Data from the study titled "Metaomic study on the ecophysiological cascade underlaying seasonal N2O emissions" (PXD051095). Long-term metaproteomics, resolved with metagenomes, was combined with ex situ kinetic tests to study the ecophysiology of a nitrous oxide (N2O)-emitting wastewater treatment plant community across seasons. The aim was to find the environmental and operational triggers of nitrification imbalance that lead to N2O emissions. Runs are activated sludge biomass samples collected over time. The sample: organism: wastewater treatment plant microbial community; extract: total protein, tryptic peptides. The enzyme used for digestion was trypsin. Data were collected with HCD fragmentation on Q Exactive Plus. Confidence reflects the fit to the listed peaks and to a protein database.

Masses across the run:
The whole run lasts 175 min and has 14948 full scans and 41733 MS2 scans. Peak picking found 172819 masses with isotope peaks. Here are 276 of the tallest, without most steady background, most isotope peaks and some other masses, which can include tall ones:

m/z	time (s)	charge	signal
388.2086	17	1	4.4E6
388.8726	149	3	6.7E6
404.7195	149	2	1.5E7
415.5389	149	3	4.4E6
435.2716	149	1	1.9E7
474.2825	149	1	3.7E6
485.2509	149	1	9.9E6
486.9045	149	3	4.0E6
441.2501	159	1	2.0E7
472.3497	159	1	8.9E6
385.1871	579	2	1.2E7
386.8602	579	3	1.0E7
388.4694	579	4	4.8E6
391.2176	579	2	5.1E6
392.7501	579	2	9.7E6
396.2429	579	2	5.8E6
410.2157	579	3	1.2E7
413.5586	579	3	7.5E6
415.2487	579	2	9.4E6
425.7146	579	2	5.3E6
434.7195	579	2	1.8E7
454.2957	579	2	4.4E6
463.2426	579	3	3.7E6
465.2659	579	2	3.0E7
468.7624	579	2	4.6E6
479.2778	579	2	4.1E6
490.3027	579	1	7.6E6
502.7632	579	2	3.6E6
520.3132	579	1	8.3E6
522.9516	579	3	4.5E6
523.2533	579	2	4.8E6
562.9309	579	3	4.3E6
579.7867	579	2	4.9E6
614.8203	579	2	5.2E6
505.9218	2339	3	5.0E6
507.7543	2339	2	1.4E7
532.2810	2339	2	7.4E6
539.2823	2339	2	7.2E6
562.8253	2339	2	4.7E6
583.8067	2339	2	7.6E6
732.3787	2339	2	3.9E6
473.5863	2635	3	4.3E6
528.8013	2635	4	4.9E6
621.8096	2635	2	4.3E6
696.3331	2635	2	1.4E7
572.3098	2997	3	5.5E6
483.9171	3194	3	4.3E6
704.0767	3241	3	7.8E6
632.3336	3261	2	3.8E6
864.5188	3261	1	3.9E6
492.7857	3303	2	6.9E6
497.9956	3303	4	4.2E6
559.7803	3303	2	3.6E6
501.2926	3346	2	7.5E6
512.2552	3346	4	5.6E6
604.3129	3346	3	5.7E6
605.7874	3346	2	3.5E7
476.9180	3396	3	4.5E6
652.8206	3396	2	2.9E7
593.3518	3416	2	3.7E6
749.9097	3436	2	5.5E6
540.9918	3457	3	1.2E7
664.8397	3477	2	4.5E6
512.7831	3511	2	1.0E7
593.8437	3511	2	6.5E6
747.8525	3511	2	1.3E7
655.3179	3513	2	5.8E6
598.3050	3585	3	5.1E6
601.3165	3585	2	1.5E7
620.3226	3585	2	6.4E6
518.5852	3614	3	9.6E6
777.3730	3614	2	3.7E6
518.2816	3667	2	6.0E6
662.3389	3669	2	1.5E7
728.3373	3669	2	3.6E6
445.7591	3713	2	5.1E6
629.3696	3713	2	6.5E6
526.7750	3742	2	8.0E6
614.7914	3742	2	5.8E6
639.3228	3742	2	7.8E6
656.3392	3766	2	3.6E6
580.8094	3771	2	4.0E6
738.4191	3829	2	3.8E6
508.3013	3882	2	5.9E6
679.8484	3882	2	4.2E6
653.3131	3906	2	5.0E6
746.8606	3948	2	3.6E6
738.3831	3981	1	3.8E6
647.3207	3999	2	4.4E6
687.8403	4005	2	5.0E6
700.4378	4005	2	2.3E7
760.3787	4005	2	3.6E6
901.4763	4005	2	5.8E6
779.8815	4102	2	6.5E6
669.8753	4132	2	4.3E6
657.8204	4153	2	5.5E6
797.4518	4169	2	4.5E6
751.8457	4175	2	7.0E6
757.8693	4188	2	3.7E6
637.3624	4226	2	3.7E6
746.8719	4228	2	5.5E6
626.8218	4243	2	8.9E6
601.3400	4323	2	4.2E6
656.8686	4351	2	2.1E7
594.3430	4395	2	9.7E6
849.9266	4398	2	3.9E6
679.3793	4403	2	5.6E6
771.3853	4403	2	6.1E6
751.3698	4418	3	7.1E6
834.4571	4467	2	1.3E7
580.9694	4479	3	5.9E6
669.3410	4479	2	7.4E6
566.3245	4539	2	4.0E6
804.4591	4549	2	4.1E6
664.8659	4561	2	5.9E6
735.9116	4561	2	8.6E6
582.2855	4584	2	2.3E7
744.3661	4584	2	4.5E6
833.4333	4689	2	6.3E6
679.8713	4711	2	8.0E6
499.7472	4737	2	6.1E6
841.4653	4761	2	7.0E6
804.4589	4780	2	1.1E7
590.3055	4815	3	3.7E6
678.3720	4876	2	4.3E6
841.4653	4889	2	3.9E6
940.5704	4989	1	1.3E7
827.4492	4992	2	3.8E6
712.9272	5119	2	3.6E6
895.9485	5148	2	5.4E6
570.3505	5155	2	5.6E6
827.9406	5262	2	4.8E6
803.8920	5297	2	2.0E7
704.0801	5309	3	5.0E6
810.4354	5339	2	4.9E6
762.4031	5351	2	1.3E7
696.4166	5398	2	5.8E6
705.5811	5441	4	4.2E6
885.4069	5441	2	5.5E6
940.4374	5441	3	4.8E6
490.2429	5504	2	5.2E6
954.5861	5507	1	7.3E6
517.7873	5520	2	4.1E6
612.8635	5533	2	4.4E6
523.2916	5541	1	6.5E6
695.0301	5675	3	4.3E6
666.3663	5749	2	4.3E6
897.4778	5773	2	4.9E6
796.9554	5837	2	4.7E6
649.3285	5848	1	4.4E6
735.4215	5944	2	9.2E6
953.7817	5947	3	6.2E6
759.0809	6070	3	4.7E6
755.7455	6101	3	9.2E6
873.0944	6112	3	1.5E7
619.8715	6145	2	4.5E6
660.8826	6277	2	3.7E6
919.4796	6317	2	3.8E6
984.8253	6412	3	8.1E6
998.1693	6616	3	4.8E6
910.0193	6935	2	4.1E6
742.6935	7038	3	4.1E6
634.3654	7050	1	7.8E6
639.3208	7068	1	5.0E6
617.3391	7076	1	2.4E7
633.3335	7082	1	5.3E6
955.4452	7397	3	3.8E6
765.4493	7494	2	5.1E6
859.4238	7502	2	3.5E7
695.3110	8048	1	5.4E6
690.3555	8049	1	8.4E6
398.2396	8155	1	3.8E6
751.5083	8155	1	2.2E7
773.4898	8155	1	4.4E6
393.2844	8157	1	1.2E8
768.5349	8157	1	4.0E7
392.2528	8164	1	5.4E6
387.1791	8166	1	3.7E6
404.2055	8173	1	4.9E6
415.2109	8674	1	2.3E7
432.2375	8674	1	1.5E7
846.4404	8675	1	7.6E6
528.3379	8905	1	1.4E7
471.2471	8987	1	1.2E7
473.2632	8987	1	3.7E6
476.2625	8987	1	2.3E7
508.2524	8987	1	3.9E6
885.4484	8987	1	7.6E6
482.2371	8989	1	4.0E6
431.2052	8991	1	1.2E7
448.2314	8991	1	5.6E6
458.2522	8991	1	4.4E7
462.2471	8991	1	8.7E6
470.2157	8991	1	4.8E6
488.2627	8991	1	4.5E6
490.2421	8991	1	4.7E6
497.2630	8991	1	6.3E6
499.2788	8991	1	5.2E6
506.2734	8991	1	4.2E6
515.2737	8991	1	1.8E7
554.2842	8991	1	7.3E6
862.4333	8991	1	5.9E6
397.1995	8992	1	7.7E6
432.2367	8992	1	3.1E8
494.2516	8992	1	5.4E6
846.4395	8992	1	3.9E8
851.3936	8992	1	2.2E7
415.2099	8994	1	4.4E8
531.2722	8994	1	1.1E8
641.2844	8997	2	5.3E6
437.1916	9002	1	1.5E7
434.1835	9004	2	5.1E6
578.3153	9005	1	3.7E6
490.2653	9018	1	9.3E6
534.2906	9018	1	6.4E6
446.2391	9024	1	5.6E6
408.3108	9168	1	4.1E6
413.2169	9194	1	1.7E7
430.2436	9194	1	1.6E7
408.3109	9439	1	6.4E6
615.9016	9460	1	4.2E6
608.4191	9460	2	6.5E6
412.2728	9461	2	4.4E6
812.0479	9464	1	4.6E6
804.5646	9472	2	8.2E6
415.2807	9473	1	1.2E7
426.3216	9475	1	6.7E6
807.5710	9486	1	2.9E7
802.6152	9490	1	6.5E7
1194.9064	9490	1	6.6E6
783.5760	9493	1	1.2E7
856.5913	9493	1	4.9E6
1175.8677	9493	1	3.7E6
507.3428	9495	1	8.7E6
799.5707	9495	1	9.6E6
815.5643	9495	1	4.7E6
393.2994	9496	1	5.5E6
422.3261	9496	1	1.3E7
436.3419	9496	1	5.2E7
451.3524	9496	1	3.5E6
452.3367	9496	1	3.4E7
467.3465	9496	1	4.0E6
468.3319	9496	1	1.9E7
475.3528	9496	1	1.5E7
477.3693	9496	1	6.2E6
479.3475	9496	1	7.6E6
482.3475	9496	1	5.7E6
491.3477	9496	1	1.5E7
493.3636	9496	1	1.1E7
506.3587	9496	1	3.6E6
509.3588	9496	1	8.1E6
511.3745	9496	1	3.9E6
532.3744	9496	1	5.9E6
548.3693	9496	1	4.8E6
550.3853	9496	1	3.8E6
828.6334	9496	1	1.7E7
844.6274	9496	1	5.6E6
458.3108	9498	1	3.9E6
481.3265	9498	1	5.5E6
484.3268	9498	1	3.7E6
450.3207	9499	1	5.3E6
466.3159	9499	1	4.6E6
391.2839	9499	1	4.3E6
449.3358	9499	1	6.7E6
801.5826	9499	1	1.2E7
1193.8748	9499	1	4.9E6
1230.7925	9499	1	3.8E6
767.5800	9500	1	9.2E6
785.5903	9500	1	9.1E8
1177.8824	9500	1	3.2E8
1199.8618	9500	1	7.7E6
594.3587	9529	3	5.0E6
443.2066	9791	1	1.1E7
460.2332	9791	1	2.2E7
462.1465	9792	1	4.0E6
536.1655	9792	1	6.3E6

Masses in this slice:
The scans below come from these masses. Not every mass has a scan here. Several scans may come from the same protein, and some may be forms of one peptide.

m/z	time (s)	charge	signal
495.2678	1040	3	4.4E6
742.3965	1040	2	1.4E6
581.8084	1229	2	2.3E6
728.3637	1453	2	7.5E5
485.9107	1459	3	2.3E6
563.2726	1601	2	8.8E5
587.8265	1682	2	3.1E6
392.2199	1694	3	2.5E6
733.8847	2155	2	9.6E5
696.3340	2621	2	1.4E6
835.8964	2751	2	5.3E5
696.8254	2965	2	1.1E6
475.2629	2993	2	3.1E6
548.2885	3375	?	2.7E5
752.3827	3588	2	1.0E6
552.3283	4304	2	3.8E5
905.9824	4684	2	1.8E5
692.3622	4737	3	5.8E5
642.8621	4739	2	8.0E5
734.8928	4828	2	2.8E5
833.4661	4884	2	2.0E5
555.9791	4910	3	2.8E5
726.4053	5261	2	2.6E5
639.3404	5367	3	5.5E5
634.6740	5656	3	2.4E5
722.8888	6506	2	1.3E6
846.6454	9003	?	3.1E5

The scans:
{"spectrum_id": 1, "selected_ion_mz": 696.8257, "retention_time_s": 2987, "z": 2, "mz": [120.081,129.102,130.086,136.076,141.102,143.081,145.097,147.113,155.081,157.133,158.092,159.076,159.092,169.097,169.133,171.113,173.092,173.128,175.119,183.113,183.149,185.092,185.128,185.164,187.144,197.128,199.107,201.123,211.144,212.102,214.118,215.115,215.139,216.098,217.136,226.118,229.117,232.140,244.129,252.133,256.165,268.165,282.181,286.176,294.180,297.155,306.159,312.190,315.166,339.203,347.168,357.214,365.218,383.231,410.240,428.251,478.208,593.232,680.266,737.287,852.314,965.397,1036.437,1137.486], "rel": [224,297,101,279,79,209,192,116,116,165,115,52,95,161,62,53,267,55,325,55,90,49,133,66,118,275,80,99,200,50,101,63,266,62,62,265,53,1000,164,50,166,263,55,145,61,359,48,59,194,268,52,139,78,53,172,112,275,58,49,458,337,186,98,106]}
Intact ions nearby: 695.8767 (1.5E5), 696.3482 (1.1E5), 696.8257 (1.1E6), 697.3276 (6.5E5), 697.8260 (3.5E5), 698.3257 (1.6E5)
Top hit: AAITALN[Deamidated]GSDMDGR
Estimated probability: 99%
Not ruled out: n/a
Protein: RNA-binding protein (rbpA, B3U4S4, Nitrospira defluvii)
Peaks accounted for:
- 143.08: b2
- 145.10: int TA-CO
- 155.08: int TA-H2O
- 157.13: int AI-CO
- 158.09: y1-NH3
- 173.09: int TA
- 175.12: y1
- 185.13: int AI
- 187.14: int IT-CO
- 197.13: int IT-H2O
- 201.12: int LN[Deamidated]-CO
- 215.12: y2-NH3
- 215.14: int IT
- 229.12: int LN[Deamidated]
- 232.14: y2
- 256.17: b3
- 268.17: int AIT-H2O
- 286.18: int AIT
- 339.20: b4-H2O
- 347.17: y3
- 357.21: b4
- 410.24: b5-H2O
- 428.25: b5
- 478.21: y4
- 593.23: y5
- 680.27: y6
- 737.29: y7
- 852.31: y8
- 965.40: y9
- 1036.44: y10
- 1137.49: y11

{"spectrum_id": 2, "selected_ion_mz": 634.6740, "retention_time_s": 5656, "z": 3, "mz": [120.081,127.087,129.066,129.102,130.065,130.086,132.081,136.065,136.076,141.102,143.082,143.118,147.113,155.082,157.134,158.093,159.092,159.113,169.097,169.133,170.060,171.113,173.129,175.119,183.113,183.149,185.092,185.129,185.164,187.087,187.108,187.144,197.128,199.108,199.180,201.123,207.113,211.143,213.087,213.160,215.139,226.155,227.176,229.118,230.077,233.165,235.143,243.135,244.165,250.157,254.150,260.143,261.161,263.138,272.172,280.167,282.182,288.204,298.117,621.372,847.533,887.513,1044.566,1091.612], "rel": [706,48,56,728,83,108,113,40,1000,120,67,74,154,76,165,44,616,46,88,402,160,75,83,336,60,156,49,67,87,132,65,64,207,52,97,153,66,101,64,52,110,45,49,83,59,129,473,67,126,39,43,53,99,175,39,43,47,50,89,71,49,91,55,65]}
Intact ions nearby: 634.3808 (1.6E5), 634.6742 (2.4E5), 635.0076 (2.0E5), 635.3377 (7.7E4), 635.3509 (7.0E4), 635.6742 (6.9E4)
Top hit: VYAPVGSHEDLLAYLVR
Estimated probability: 90%
Not ruled out: n/a
Protein: Bifunctional protein PutA (putA, A0ABX1TXQ1, Candidatus Accumulibacter)
Peaks accounted for:
- 136.08: imm Y
- 158.09: y1-NH3
- 175.12: y1
- 235.14: a2
- 254.15: int PVG
- 263.14: b2
- 621.37: y5
- 847.53: y7
- 1091.61: y9

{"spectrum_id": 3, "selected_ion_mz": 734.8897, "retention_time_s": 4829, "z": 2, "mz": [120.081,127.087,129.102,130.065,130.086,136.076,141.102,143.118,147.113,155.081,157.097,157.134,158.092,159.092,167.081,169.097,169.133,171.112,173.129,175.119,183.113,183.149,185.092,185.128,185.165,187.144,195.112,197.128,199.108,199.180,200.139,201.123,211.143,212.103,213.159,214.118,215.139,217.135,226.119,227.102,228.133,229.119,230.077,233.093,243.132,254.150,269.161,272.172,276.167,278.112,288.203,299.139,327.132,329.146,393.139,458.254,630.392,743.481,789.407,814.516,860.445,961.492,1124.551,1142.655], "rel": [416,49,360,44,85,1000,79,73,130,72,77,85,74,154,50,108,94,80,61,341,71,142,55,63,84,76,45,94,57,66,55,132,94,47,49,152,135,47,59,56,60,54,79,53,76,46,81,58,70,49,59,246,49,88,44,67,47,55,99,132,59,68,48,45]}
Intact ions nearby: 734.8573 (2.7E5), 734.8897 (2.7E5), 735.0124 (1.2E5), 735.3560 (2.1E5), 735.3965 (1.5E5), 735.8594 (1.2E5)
Top hit: YYNDVAIQTILR
Estimated probability: 90%
Not ruled out: n/a
Protein: phosphoglucomutase (alpha-D-glucose-1,6-bisphosphate-dependent) (CRU78_04440, A0A6A7RQJ8, Candidatus Accumulibacter)
Peaks accounted for:
- 136.08: imm Y
- 158.09: y1-NH3
- 175.12: y1
- 288.20: y2
- 299.14: a2
- 327.13: b2
- 329.15: int NDV
- 393.14: int YND
- 630.39: y5
- 743.48: y6
- 814.52: y7
- 1142.66: y10

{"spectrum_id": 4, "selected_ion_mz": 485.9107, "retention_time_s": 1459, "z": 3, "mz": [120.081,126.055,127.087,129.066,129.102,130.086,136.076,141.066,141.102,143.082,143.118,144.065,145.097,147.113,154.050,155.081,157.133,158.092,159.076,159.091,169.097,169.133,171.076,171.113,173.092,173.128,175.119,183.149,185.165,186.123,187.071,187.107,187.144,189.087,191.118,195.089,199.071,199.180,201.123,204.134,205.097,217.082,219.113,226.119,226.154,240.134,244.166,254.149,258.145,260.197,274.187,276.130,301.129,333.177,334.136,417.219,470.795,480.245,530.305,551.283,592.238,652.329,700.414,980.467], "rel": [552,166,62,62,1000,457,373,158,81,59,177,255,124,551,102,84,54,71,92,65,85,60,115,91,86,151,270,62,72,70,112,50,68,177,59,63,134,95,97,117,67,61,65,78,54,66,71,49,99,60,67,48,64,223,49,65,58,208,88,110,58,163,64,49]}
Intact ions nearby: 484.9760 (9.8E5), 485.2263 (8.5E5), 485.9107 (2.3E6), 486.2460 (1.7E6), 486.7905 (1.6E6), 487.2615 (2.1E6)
Top hit: ISM[Oxidation]KNDVTAFGEK
Estimated probability: 99%
Not ruled out: n/a
Protein: Ammonia monooxygenase subunit A (SAMN06296273_0178, A0A285C1U6, Nitrosomonas ureae)
Peaks accounted for:
- 120.08: imm F
- 129.10: y1-H2O
- 130.09: y1-NH3
- 147.11: y1
- 173.13: a2
- 201.12: b2
- 258.15: y2-H2O
- 333.18: y3
- 480.25: y4
- 551.28: y5
- 652.33: y6
- 980.47: y9

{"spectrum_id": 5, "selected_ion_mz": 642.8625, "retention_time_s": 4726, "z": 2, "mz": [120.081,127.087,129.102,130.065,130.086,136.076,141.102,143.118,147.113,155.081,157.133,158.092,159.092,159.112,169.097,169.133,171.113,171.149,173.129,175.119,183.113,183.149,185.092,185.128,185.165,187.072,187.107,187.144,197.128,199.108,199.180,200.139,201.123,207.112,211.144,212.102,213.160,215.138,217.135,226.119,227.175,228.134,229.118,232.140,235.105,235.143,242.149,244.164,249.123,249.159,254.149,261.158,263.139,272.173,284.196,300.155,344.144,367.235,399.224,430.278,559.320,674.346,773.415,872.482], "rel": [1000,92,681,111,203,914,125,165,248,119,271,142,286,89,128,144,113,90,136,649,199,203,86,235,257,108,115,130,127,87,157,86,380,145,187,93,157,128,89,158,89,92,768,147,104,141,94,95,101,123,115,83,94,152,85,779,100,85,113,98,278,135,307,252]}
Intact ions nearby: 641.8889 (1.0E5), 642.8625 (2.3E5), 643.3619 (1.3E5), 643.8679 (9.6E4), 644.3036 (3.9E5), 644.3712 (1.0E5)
Top hit: LDALVVDEVVGR
Estimated probability: 99%
Not ruled out: n/a
Protein: Sulfate starvation-induced protein 7 (fliY_3, A0A080LVQ6, Candidatus Accumulibacter)
Peaks accounted for:
- 158.09: y1-NH3
- 175.12: y1
- 201.12: a2
- 229.12: b2
- 232.14: y2
- 284.20: int ALV
- 300.16: b3
- 344.14: int VDE
- 399.22: int DALV
- 430.28: y4
- 559.32: y5
- 674.35: y6
- 773.42: y7
- 872.48: y8

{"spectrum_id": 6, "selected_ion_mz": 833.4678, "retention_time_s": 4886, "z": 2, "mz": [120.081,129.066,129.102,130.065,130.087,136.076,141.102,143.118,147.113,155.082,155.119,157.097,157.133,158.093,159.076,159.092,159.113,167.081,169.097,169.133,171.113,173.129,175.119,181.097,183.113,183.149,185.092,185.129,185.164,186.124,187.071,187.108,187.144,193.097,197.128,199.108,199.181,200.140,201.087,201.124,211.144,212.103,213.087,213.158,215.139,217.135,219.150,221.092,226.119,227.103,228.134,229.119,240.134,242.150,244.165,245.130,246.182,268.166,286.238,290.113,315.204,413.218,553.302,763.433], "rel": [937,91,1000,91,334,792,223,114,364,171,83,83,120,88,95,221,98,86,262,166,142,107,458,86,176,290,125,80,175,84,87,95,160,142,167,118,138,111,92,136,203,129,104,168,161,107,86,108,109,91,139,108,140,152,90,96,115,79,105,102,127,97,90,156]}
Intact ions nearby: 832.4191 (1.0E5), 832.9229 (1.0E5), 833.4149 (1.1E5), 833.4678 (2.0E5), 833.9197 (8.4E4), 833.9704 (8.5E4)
Top hit: KAGESIFGIPIYGSVK
Estimated probability: 90%
Not ruled out: n/a
Protein: Succinate--CoA ligase [ADP-forming] subunit alpha (sucD, A0A5S4EK26, Candidatus Accumulibacter)
Peaks accounted for:
- 120.08: imm F
- 129.10: y1-H2O
- 130.09: y1-NH3
- 136.08: imm Y
- 147.11: y1
- 183.11: b2-NH3
- 200.14: b2
- 240.13: b3-NH3
- 246.18: y2
- 268.17: int GIP
- 315.20: y3-H2O
- 553.30: y5
- 763.43: y7

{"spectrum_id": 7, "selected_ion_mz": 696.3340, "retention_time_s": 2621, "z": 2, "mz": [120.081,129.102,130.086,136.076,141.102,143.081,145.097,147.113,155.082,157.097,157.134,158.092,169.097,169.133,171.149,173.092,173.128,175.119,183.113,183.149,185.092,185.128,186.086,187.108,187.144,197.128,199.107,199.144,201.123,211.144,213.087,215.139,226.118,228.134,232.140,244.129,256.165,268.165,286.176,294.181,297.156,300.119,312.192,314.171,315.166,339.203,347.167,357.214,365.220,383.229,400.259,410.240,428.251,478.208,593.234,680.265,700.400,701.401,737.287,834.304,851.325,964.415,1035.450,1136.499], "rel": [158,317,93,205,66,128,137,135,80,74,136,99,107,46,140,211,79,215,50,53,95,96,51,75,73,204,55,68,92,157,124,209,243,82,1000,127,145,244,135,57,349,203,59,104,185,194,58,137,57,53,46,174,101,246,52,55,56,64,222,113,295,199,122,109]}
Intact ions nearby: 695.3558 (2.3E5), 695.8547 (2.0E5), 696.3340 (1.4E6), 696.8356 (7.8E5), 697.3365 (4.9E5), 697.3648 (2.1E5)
Compared with scan 1, the neutral mass is about 0.98 Da lighter. The peaks in common include that scan's b5, y1, y2, y3, y4, y5, y6 and y7. Moved by the same mass: scan 1's y8 to 851.33, y9 to 964.42, y10 to 1035.45, y11 to 1136.50.
Top hit: AAITALNGSDMDGR
Estimated probability: 99%
Not ruled out: n/a
Protein: RNA-binding protein (rbpA, B3U4S4, Nitrospira defluvii)
Peaks accounted for:
- 143.08: b2
- 145.10: int TA-CO
- 155.08: int TA-H2O
- 157.13: int AI-CO
- 158.09: y1-NH3
- 173.09: int TA
- 175.12: y1
- 185.13: int AI
- 187.14: int IT-CO
- 197.13: int IT-H2O
- 215.14: int IT
- 228.13: int LN
- 232.14: y2
- 256.17: b3
- 268.17: int AIT-H2O
- 286.18: int AIT
- 339.20: b4-H2O
- 347.17: y3
- 357.21: b4
- 410.24: b5-H2O
- 428.25: b5
- 478.21: y4
- 593.23: y5
- 680.27: y6
- 737.29: y7
- 834.30: y8-NH3
- 851.33: y8
- 964.42: y9
- 1035.45: y10
- 1136.50: y11

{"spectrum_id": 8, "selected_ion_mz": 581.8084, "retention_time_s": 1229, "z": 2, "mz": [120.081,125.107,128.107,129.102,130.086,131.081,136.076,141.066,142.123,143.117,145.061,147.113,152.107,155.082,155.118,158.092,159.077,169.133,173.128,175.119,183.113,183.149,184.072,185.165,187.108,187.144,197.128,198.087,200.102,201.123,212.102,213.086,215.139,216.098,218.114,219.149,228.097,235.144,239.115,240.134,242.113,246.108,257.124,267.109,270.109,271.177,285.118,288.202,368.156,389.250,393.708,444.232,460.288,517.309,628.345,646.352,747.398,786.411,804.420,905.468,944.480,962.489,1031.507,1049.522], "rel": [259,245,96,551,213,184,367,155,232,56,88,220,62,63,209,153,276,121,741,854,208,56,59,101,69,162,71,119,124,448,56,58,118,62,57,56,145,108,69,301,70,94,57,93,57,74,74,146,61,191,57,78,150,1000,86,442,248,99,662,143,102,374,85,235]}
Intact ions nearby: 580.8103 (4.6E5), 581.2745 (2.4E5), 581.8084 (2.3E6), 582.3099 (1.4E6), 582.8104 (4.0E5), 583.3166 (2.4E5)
Top hit: LSGTGTEGATLR
Estimated probability: 99%
Not ruled out: n/a
Protein: phosphoglucomutase (alpha-D-glucose-1,6-bisphosphate-dependent) (CRU78_04440, A0A6A7RQJ8, Candidatus Accumulibacter)
Peaks accounted for:
- 131.08: int GT-CO
- 141.07: int GT-H2O
- 145.06: int SG
- 158.09: y1-NH3
- 159.08: int GT
- 173.13: a2
- 175.12: y1
- 183.11: b2-H2O
- 187.14: int TL-CO
- 197.13: int TL-H2O
- 198.09: int GTG-H2O
- 201.12: b2
- 215.14: int TL
- 216.10: int GTG
- 228.10: int SGT-H2O
- 240.13: b3-H2O
- 246.11: int SGT
- 271.18: y2-NH3
- 288.20: y2
- 389.25: y3
- 393.71: y8-H2O(2+)
- 444.23: y9-H2O(2+)
- 460.29: y4
- 517.31: y5
- 628.35: y6-H2O
- 646.35: y6
- 747.40: y7
- 786.41: y8-H2O
- 804.42: y8
- 905.47: y9
- 944.48: y10-H2O
- 962.49: y10
- 1031.51: y11-H2O
- 1049.52: y11

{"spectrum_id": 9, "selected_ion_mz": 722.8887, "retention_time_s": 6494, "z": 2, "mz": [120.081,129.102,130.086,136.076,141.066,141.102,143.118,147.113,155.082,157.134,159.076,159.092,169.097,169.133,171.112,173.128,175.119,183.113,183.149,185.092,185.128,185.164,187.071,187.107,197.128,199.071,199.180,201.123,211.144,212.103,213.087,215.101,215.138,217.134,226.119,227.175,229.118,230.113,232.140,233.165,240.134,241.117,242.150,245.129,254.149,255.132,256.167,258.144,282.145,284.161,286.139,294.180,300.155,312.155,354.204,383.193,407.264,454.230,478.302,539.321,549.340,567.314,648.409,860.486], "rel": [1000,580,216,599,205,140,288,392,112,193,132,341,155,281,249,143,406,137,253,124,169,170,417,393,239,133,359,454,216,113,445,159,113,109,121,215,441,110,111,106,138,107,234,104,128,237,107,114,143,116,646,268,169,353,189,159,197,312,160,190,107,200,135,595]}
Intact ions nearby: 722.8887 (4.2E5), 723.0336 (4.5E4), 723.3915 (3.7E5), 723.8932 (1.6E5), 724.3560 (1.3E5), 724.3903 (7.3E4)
Top hit: ADVEGLPDVAALFK
Estimated probability: 99%
Not ruled out: n/a
Protein: Rubrerythrin (BN381_170008, R4Z3C0, Candidatus Neomicrothrix)
Peaks accounted for:
- 120.08: imm F
- 129.10: y1-H2O
- 130.09: y1-NH3
- 147.11: y1
- 159.08: a2
- 187.07: b2
- 242.15: int VAA
- 256.17: int AAL
- 258.14: a3
- 282.15: int EGL-H2O
- 286.14: b3
- 294.18: y2
- 300.16: int EGL
- 312.16: int PDV
- 383.19: int GLPD
- 407.26: y3
- 454.23: int PDVAA
- 478.30: y4
- 549.34: y5
- 567.31: int PDVAAL
- 648.41: y6
- 860.49: y8

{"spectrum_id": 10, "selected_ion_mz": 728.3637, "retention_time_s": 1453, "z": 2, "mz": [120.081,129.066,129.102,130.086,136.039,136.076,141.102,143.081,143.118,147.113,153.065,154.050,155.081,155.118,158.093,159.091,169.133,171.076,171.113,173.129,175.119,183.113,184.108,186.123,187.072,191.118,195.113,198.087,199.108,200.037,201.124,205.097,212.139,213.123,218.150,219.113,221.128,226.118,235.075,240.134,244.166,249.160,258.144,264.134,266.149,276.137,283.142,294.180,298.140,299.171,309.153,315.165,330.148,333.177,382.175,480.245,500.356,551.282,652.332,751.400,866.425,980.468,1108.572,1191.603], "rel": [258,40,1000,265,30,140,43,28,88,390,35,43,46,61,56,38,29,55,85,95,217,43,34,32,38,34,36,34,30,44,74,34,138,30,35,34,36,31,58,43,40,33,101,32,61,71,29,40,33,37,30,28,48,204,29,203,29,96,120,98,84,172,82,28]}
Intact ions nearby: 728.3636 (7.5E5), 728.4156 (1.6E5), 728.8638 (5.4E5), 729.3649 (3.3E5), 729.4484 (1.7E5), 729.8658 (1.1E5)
The same neutral mass as scan 4, in a different charge state and at about the same time. Shared peaks include scan 4's b2, y1, y3, y4, y5, y6 and y9.
Top hit: ISM[Oxidation]KNDVTAFGEK
Estimated probability: 99%
Not ruled out: n/a
Protein: Ammonia monooxygenase subunit A (SAMN06296273_0178, A0A285C1U6, Nitrosomonas ureae)
Peaks accounted for:
- 120.08: imm F
- 129.10: y1-H2O
- 130.09: y1-NH3
- 147.11: y1
- 173.13: a2
- 183.11: b2-H2O
- 187.07: int GE
- 191.12: int AF-CO
- 201.12: b2
- 205.10: int FG
- 219.11: int AF
- 235.08: int SM[Oxidation]
- 258.14: y2-H2O
- 276.14: int M[Oxidation]K
- 315.17: y3-H2O
- 330.15: b3-H2O
- 333.18: y3
- 480.25: y4
- 551.28: y5
- 652.33: y6
- 751.40: y7
- 866.43: y8
- 980.47: y9
- 1108.57: y10
- 1191.60: y11-CH4SO

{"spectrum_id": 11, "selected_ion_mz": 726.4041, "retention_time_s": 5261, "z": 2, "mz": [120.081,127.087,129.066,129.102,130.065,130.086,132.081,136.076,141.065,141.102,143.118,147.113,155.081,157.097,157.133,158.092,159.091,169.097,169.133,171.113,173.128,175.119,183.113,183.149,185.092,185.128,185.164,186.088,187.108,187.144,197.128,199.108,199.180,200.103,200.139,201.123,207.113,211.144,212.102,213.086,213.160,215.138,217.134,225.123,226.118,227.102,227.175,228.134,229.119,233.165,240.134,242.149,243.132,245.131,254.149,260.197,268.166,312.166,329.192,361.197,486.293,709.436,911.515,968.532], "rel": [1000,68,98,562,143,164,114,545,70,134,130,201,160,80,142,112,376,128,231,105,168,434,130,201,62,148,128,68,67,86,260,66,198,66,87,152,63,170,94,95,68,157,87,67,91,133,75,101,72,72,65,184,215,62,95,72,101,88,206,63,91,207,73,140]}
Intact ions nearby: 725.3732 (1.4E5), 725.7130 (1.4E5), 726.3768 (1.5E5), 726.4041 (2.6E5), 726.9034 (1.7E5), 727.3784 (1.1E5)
Top hit: GALELGMAPGLLPGR
Estimated probability: 99%
Not ruled out: n/a
Protein: NADH-quinone oxidoreductase (BN381_160007, R4Z371, Candidatus Neomicrothrix)
Peaks accounted for:
- 129.07: b2
- 158.09: y1-NH3
- 175.12: y1
- 242.15: b3
- 312.17: y3-NH3
- 329.19: y3
- 709.44: y7
- 911.52: y9
- 968.53: y10

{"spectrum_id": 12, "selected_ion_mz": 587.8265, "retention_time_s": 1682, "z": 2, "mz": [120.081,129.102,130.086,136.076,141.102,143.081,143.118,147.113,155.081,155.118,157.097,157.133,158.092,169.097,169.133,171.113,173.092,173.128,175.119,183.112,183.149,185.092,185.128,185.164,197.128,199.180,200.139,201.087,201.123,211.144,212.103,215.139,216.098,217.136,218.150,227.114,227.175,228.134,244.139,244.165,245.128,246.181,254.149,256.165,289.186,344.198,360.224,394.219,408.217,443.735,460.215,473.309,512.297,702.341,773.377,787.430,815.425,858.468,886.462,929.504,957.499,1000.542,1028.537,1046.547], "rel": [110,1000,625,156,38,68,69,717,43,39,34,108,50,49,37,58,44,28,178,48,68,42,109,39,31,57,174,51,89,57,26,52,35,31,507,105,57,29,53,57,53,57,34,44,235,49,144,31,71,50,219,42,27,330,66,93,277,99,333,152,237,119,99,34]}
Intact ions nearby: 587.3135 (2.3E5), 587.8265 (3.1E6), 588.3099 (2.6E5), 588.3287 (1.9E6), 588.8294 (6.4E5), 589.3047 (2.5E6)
Top hit: SRTDEIIAAAK
Estimated probability: 99%
Not ruled out: n/a
Protein: Ammonia monooxygenase subunit A (SAMN06296273_0178, A0A285C1U6, Nitrosomonas ureae)
Peaks accounted for:
- 129.10: y1-H2O
- 130.09: y1-NH3
- 143.08: int AA
- 147.11: y1
- 157.13: int IA-CO
- 185.13: int IA
- 199.18: int II-CO
- 200.14: y2-H2O
- 201.12: y2-NH3
- 218.15: y2
- 227.11: b2-NH3
- 227.18: int II
- 244.14: b2
- 256.17: int IAA
- 289.19: y3
- 360.22: y4
- 408.22: b7(2+)
- 443.74: b8(2+)
- 460.22: b4
- 473.31: y5
- 702.34: b6
- 787.43: a7
- 815.43: b7
- 858.47: a8
- 886.46: b8
- 929.50: a9
- 957.50: b9
- 1000.54: a10
- 1028.54: b10

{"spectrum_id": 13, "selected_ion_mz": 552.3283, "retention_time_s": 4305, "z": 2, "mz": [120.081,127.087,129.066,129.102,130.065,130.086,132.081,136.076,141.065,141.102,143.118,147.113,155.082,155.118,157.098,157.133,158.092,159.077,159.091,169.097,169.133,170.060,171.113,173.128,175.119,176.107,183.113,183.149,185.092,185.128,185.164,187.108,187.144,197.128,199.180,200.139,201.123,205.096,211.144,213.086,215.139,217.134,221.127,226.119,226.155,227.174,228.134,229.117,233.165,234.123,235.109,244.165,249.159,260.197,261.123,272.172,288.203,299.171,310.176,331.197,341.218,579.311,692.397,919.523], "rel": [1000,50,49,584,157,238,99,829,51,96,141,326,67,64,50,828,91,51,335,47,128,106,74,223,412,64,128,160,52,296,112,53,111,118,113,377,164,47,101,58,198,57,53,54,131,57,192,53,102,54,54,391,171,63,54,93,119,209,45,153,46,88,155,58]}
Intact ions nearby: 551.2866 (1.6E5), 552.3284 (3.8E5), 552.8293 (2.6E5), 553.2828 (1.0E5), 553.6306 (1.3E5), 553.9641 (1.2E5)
Top hit: ALNILTFSPK
Estimated probability: 99%
Not ruled out: n/a
Protein: Large ribosomal subunit protein uL22 (rplV, A0A6A7RY71, Candidatus Accumulibacter)
Peaks accounted for:
- 120.08: imm F
- 129.10: y1-H2O
- 130.09: y1-NH3
- 147.11: y1
- 157.13: a2
- 185.13: b2
- 226.16: y2-H2O
- 244.17: y2
- 299.17: b3
- 331.20: y3
- 341.22: int LNI
- 579.31: y5
- 692.40: y6
- 919.52: y8

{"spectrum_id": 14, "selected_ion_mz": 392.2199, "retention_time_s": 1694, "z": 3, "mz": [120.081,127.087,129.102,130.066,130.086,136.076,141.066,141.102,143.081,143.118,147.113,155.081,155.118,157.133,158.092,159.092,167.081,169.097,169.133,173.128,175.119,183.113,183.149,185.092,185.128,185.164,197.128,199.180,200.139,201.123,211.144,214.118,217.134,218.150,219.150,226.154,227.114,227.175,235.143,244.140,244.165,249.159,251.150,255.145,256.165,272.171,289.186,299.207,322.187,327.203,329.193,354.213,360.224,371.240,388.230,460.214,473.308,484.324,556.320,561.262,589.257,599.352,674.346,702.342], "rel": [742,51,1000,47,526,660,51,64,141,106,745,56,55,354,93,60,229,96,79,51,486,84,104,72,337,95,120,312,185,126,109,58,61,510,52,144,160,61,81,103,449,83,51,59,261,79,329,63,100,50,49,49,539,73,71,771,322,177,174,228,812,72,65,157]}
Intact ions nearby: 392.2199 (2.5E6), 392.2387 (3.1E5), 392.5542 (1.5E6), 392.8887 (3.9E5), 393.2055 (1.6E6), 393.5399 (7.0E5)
The same neutral mass as scan 12, at another charge and at about the same time. The peaks in common include that scan's b2, b4, b6, y1, y2, y3, y4 and y5.
Top hit: SRTDEIIAAAK
Estimated probability: 99%
Not ruled out: n/a
Protein: Ammonia monooxygenase subunit A (SAMN06296273_0178, A0A285C1U6, Nitrosomonas ureae)
Peaks accounted for:
- 129.10: y1-H2O
- 130.09: y1-NH3
- 147.11: y1
- 200.14: y2-H2O
- 201.12: y2-NH3
- 214.12: int AAA
- 218.15: y2
- 227.11: b2-NH3
- 244.14: b2
- 256.17: int IAA
- 289.19: y3
- 327.20: int IAAA
- 360.22: y4
- 460.21: b4
- 473.31: y5
- 561.26: a5
- 589.26: b5
- 674.35: a6
- 702.34: b6

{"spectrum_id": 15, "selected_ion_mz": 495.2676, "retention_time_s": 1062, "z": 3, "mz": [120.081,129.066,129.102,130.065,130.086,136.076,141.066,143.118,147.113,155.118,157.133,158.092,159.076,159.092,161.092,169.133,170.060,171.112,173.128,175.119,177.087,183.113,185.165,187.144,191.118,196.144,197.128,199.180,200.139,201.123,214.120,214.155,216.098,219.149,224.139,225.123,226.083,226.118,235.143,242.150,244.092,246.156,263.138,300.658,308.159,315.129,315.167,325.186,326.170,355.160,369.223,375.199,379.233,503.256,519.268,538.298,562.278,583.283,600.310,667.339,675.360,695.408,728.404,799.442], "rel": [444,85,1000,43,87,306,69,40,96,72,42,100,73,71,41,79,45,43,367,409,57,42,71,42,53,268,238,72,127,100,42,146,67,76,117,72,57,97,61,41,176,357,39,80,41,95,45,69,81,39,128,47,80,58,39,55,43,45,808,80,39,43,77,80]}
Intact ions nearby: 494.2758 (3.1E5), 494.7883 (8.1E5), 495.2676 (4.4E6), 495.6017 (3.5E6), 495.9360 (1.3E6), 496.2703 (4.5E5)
Top hit: QLTVNEAKPQEAR
Estimated probability: 99%
Not ruled out: n/a
Protein: RNA-binding protein (rbpA, B3U4S4, Nitrospira defluvii)
Peaks accounted for:
- 158.09: y1-NH3
- 175.12: y1
- 214.16: a2
- 224.14: b2-H2O
- 225.12: b2-NH3
- 242.15: b2
- 246.16: y2
- 300.66: y5(2+)
- 315.13: int NEA
- 315.17: int TVN
- 325.19: b3-H2O
- 326.17: b3-NH3
- 355.16: int PQE
- 375.20: y3
- 503.26: y4
- 538.30: b5-H2O
- 583.28: y5-NH3
- 600.31: y5
- 667.34: b6-H2O
- 728.40: y6
- 799.44: y7

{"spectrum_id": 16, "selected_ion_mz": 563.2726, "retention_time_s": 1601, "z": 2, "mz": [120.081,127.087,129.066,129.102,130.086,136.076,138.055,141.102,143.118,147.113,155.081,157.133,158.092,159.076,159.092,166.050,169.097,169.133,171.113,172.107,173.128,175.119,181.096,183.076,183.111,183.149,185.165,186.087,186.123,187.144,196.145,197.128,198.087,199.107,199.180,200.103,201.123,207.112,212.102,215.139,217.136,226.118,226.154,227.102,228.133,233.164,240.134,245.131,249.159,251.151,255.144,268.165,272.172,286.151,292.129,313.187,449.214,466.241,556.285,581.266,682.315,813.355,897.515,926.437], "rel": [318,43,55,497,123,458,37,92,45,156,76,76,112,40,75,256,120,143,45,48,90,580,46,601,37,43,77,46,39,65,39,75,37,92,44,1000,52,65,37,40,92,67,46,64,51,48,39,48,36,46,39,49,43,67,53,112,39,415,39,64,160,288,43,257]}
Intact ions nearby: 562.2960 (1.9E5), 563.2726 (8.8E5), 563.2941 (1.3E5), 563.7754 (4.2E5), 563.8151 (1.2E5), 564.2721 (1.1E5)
Top hit: AQIMTDYQR
Estimated probability: 99%
Not ruled out: n/a
Protein: Small ribosomal subunit protein uS15 (rpsO, A0A5S4EMN8, Candidatus Accumulibacter)
Peaks accounted for:
- 136.08: imm Y
- 158.09: y1-NH3
- 172.11: a2
- 175.12: y1
- 183.08: b2-NH3
- 200.10: b2
- 217.14: int IM-CO
- 245.13: int IM
- 286.15: y2-NH3
- 292.13: int YQ
- 313.19: b3
- 449.21: y3-NH3
- 466.24: y3
- 581.27: y4
- 682.32: y5
- 813.36: y6
- 926.44: y7

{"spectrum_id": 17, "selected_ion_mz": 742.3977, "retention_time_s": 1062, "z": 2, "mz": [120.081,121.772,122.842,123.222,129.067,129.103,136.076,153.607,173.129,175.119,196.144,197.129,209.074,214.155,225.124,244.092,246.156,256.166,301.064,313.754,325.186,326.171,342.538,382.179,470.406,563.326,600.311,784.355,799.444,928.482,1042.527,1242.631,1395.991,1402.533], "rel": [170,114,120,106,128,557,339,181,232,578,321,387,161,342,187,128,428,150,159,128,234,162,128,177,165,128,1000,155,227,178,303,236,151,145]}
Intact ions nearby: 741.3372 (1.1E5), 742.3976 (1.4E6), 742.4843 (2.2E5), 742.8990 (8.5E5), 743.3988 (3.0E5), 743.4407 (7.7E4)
The same neutral mass as scan 15, in a different charge state and at about the same time. Recurring here: that scan's y1, y2, y5 and y7.
Top hit: QLTVNEAKPQEAR
Estimated probability: 99%
Not ruled out: n/a
Protein: RNA-binding protein (rbpA, B3U4S4, Nitrospira defluvii)
Peaks accounted for:
- 175.12: y1
- 214.16: a2
- 225.12: b2-NH3
- 244.09: int NE
- 246.16: y2
- 325.19: b3-H2O
- 326.17: b3-NH3
- 600.31: y5
- 799.44: y7
- 928.48: y8
- 1042.53: y9
- 1242.63: y11

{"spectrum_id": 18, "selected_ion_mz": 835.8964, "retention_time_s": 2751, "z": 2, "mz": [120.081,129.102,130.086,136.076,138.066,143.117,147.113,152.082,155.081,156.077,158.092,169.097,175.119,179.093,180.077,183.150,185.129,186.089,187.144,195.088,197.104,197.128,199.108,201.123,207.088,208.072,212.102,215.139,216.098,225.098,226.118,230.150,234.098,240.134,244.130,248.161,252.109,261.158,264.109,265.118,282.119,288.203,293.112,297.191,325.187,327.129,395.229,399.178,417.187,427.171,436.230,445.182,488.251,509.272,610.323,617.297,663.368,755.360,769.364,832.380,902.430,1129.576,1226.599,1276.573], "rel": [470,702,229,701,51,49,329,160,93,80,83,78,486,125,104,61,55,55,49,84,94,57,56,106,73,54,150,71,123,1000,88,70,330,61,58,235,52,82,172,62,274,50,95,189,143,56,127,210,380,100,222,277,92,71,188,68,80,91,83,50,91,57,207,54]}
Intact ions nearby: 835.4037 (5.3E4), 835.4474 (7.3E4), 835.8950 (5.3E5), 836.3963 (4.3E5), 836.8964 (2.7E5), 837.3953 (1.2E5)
Top hit: HSGYPGGIYETNFTK
Estimated probability: 99%
Not ruled out: n/a
Protein: Large ribosomal subunit protein uL13 (rplM, A0A5S4EHC1, Candidatus Accumulibacter)
Peaks accounted for:
- 120.08: imm F
- 129.10: y1-H2O
- 130.09: y1-NH3
- 136.08: imm Y
- 147.11: y1
- 155.08: int PG
- 197.10: a2
- 207.09: b2-H2O
- 212.10: int PGG
- 216.10: int TN
- 225.10: b2
- 230.15: y2-H2O
- 248.16: y2
- 264.11: b3-H2O
- 265.12: int YE-CO
- 282.12: b3
- 293.11: int YE
- 325.19: int PGGI
- 395.23: y3
- 417.19: a4
- 427.17: b4-H2O
- 445.18: b4
- 488.25: int PGGIY
- 509.27: y4
- 610.32: y5
- 617.30: int PGGIYE
- 769.36: b8
- 902.43: y7
- 1226.60: y11

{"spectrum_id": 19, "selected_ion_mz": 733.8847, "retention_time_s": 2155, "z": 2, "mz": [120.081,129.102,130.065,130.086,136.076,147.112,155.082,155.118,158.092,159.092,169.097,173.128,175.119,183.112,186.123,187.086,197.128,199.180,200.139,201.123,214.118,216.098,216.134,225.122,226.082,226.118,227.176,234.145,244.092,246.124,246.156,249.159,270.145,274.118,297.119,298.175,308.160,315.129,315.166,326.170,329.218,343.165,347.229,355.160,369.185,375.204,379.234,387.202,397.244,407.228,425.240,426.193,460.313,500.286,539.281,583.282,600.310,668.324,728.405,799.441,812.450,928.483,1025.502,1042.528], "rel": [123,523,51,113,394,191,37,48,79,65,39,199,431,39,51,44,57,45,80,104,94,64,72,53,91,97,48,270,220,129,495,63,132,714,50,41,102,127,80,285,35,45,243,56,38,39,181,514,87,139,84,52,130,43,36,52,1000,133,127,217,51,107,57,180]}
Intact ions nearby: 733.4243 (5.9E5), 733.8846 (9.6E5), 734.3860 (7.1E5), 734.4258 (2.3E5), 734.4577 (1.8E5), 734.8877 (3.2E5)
Compared with scan 17, the neutral mass is about 17.03 Da lighter. Shared peaks include scan 17's y1, y2, y5, y7, y8 and y9.
Top hit: [Gln->pyro-Glu]-QLTVNEAKPQEAR
Estimated probability: 99%
Not ruled out: n/a
Protein: RNA-binding protein (rbpA, B3U4S4, Nitrospira defluvii)
Peaks accounted for:
- 158.09: y1-NH3
- 175.12: y1
- 197.13: a2
- 225.12: b2
- 246.16: y2
- 297.12: int NEA-H2O
- 298.18: a3
- 308.16: b3-H2O
- 315.13: int NEA
- 315.17: int TVN
- 326.17: b3
- 355.16: int PQE
- 397.24: a4
- 407.23: b4-H2O
- 425.24: b4
- 539.28: b5
- 583.28: y5-NH3
- 600.31: y5
- 668.32: b6
- 728.41: y6
- 799.44: y7
- 928.48: y8
- 1025.50: y9-NH3
- 1042.53: y9

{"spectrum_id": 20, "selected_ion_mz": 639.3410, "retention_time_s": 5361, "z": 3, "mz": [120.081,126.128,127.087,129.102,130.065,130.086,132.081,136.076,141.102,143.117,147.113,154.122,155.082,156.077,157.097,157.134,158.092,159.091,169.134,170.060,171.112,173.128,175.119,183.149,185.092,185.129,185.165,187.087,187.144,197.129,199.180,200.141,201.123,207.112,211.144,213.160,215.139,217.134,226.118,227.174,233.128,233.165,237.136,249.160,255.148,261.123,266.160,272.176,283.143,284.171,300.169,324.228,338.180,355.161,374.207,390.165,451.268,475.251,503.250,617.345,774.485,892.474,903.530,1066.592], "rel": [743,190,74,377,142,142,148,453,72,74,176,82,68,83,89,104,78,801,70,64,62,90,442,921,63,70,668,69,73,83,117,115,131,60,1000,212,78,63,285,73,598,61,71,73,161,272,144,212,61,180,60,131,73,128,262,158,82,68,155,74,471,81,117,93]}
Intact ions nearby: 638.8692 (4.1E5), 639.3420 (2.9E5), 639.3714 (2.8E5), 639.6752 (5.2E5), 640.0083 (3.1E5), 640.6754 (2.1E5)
Top hit: LVWLSPQEAGAFYAVHK
Estimated probability: 90%
Not ruled out: n/a
Protein: Nucleoside diphosphate kinase (ndk, A0A080LWC3, Candidatus Accumulibacter)
Peaks accounted for:
- 120.08: imm F
- 129.10: y1-H2O
- 130.09: y1-NH3
- 136.08: imm Y
- 147.11: y1
- 159.09: imm W
- 185.17: a2
- 213.16: b2
- 266.16: y2-H2O
- 284.17: y2
- 355.16: int PQE
- 617.35: y5
- 892.47: y8

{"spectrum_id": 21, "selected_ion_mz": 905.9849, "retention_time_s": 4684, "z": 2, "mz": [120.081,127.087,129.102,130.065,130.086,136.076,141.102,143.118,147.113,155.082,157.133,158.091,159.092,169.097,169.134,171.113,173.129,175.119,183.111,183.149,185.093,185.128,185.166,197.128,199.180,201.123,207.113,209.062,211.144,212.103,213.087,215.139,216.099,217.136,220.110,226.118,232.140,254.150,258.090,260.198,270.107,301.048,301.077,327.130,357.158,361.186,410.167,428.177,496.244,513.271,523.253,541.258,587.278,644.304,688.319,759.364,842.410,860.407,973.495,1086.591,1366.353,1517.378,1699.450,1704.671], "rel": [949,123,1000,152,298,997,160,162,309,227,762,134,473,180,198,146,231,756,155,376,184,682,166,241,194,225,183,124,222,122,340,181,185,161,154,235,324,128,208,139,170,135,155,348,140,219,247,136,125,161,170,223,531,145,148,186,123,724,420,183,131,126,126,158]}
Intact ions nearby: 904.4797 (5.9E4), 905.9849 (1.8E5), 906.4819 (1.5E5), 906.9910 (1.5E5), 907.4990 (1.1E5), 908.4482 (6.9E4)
Top hit: ALIPDNTLITATPEEGR
Estimated probability: 99%
Not ruled out: n/a
Protein: Hexameric tyrosine-coordinated heme protein (HTHP) (BN381_250007, R4YY77, Candidatus Neomicrothrix)
Peaks accounted for:
- 157.13: a2
- 158.09: y1-NH3
- 175.12: y1
- 185.13: b2
- 232.14: y2
- 327.13: int PDN
- 361.19: y3
- 428.18: int PDNT
- 541.26: int PDNTL
- 587.28: y5
- 688.32: y6
- 759.36: y7
- 860.41: y8
- 973.50: y9

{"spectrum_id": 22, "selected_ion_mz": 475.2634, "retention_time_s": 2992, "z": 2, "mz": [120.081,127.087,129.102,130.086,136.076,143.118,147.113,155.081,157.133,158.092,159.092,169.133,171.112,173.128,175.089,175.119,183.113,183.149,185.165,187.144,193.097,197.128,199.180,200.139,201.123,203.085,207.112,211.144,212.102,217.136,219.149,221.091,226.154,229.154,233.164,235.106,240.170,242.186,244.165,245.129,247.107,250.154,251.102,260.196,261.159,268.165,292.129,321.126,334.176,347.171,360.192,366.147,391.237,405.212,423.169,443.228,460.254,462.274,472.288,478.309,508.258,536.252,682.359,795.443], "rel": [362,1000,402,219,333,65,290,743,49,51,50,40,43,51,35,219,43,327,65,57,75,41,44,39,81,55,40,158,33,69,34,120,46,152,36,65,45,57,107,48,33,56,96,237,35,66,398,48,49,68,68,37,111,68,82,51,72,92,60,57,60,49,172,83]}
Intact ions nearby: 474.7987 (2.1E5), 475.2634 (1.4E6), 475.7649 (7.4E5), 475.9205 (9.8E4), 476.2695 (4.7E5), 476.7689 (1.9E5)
Top hit: GPLGYAMLK
Estimated probability: 99%
Not ruled out: n/a
Protein: Large ribosomal subunit protein uL13 (rplM, A0A5S4EHC1, Candidatus Accumulibacter)
Peaks accounted for:
- 127.09: a2
- 129.10: y1-H2O
- 130.09: y1-NH3
- 136.08: imm Y
- 143.12: int LG-CO
- 147.11: y1
- 155.08: b2
- 171.11: int LG
- 175.09: int AM-CO
- 183.15: int PL-CO
- 193.10: int GY-CO
- 203.09: int AM
- 207.11: int YA-CO
- 211.14: int PL
- 217.14: int ML-CO
- 221.09: int GY
- 235.11: int YA
- 240.17: a3
- 242.19: y2-H2O
- 245.13: int ML
- 250.15: b3-H2O
- 260.20: y2
- 268.17: b3
- 292.13: int GYA
- 334.18: int LGY
- 366.15: int YAM
- 391.24: y3
- 405.21: int LGYA
- 423.17: int GYAM
- 462.27: y4
- 682.36: y6
- 795.44: y7

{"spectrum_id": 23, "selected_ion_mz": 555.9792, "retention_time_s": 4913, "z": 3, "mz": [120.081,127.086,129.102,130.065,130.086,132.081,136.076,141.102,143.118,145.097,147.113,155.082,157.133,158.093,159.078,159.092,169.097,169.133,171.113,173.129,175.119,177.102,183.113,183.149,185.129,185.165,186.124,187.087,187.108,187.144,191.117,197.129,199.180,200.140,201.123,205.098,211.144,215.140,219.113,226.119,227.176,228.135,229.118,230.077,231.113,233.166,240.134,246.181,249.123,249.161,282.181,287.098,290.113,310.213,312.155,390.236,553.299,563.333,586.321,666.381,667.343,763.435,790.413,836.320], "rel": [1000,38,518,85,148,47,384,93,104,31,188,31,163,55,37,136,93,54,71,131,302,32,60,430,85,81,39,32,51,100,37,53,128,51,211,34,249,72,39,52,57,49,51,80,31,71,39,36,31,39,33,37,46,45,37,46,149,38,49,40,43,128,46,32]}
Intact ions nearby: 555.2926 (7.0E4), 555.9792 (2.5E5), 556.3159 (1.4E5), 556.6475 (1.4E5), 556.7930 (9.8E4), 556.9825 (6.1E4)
The same neutral mass as scan 6, in a different charge state and at about the same time. Recurring here: that scan's b2, y1, y2, y5 and y7.
Top hit: KAGESIFGIPIYGSVK
Estimated probability: 99%
Not ruled out: n/a
Protein: Succinate--CoA ligase [ADP-forming] subunit alpha (sucD, A0A5S4EK26, Candidatus Accumulibacter)
Peaks accounted for:
- 120.08: b3-H2O(2+)
- 129.10: y1-H2O
- 130.09: y1-NH3
- 136.08: imm Y
- 147.11: y1
- 183.11: b2-NH3
- 187.11: y4-NH3(2+)
- 200.14: b2
- 240.13: b3-NH3
- 246.18: y2
- 390.24: y4
- 553.30: y5
- 586.32: b6
- 666.38: y6
- 763.44: y7
- 790.41: b8

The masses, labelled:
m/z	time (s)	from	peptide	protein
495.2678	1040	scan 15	QLTVNEAKPQEAR	rbpA
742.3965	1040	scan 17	QLTVNEAKPQEAR	rbpA
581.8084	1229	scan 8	LSGTGTEGATLR	phosphoglucomutase (alpha-D-glucose-1,6-bisphosphate-dependent) (A0A6A7RQJ8)
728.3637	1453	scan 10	ISM[Oxidation]KNDVTAFGEK	Ammonia monooxygenase subunit A (A0A285C1U6)
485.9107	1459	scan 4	ISM[Oxidation]KNDVTAFGEK	Ammonia monooxygenase subunit A (A0A285C1U6)
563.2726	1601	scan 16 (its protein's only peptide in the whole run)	AQIMTDYQR	rpsO (rests on one peptide)
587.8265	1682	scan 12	SRTDEIIAAAK	Ammonia monooxygenase subunit A (A0A285C1U6)
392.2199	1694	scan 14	SRTDEIIAAAK	Ammonia monooxygenase subunit A (A0A285C1U6)
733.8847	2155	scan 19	[Gln->pyro-Glu]-QLTVNEAKPQEAR	rbpA
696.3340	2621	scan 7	AAITALNGSDMDGR	rbpA
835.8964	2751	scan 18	HSGYPGGIYETNFTK	rplM
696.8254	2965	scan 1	AAITALN[Deamidated]GSDMDGR	rbpA
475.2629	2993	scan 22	GPLGYAMLK	rplM
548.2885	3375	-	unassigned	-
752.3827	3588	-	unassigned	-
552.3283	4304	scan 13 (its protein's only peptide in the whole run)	ALNILTFSPK	rplV (rests on one peptide)
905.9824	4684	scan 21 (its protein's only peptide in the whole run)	ALIPDNTLITATPEEGR	Hexameric tyrosine-coordinated heme protein (HTHP) (R4YY77) (rests on one peptide)
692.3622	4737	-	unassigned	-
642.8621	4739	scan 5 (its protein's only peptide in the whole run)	LDALVVDEVVGR	Sulfate starvation-induced protein 7 (A0A080LVQ6) (rests on one peptide)
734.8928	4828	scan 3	YYNDVAIQTILR	phosphoglucomutase (alpha-D-glucose-1,6-bisphosphate-dependent) (A0A6A7RQJ8)
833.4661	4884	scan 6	KAGESIFGIPIYGSVK	sucD
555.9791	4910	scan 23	KAGESIFGIPIYGSVK	sucD
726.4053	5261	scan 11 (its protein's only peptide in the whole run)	GALELGMAPGLLPGR	NADH-quinone oxidoreductase (R4Z371) (rests on one peptide)
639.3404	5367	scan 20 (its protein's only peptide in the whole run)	LVWLSPQEAGAFYAVHK	ndk (rests on one peptide)
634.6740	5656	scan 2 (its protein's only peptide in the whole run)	VYAPVGSHEDLLAYLVR	putA (rests on one peptide)
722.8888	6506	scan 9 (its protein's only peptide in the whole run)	ADVEGLPDVAALFK	Rubrerythrin (R4Z3C0) (rests on one peptide)
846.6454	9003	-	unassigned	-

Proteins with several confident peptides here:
- Scans 1, 7, 15, 17 and 19: 2 peptides of RNA-binding protein (rbpA, B3U4S4, Nitrospira defluvii). These scans cover residues 59-85 of its 107 residues.
- Scans 3 and 8: 2 peptides of phosphoglucomutase (alpha-D-glucose-1,6-bisphosphate-dependent) (CRU78_04440, A0A6A7RQJ8, Candidatus Accumulibacter). These scans cover residues 63-74 and 489-500 of its 547 residues.
- Scans 4, 10, 12 and 14: 2 peptides of Ammonia monooxygenase subunit A (SAMN06296273_0178, A0A285C1U6, Nitrosomonas ureae). These scans cover residues 2-12 and 255-267 of its 274 residues.
- Scans 18 and 22: 2 peptides of Large ribosomal subunit protein uL13 (rplM, A0A5S4EHC1, Candidatus Accumulibacter). These scans cover residues 77-91 and 112-120 of its 142 residues.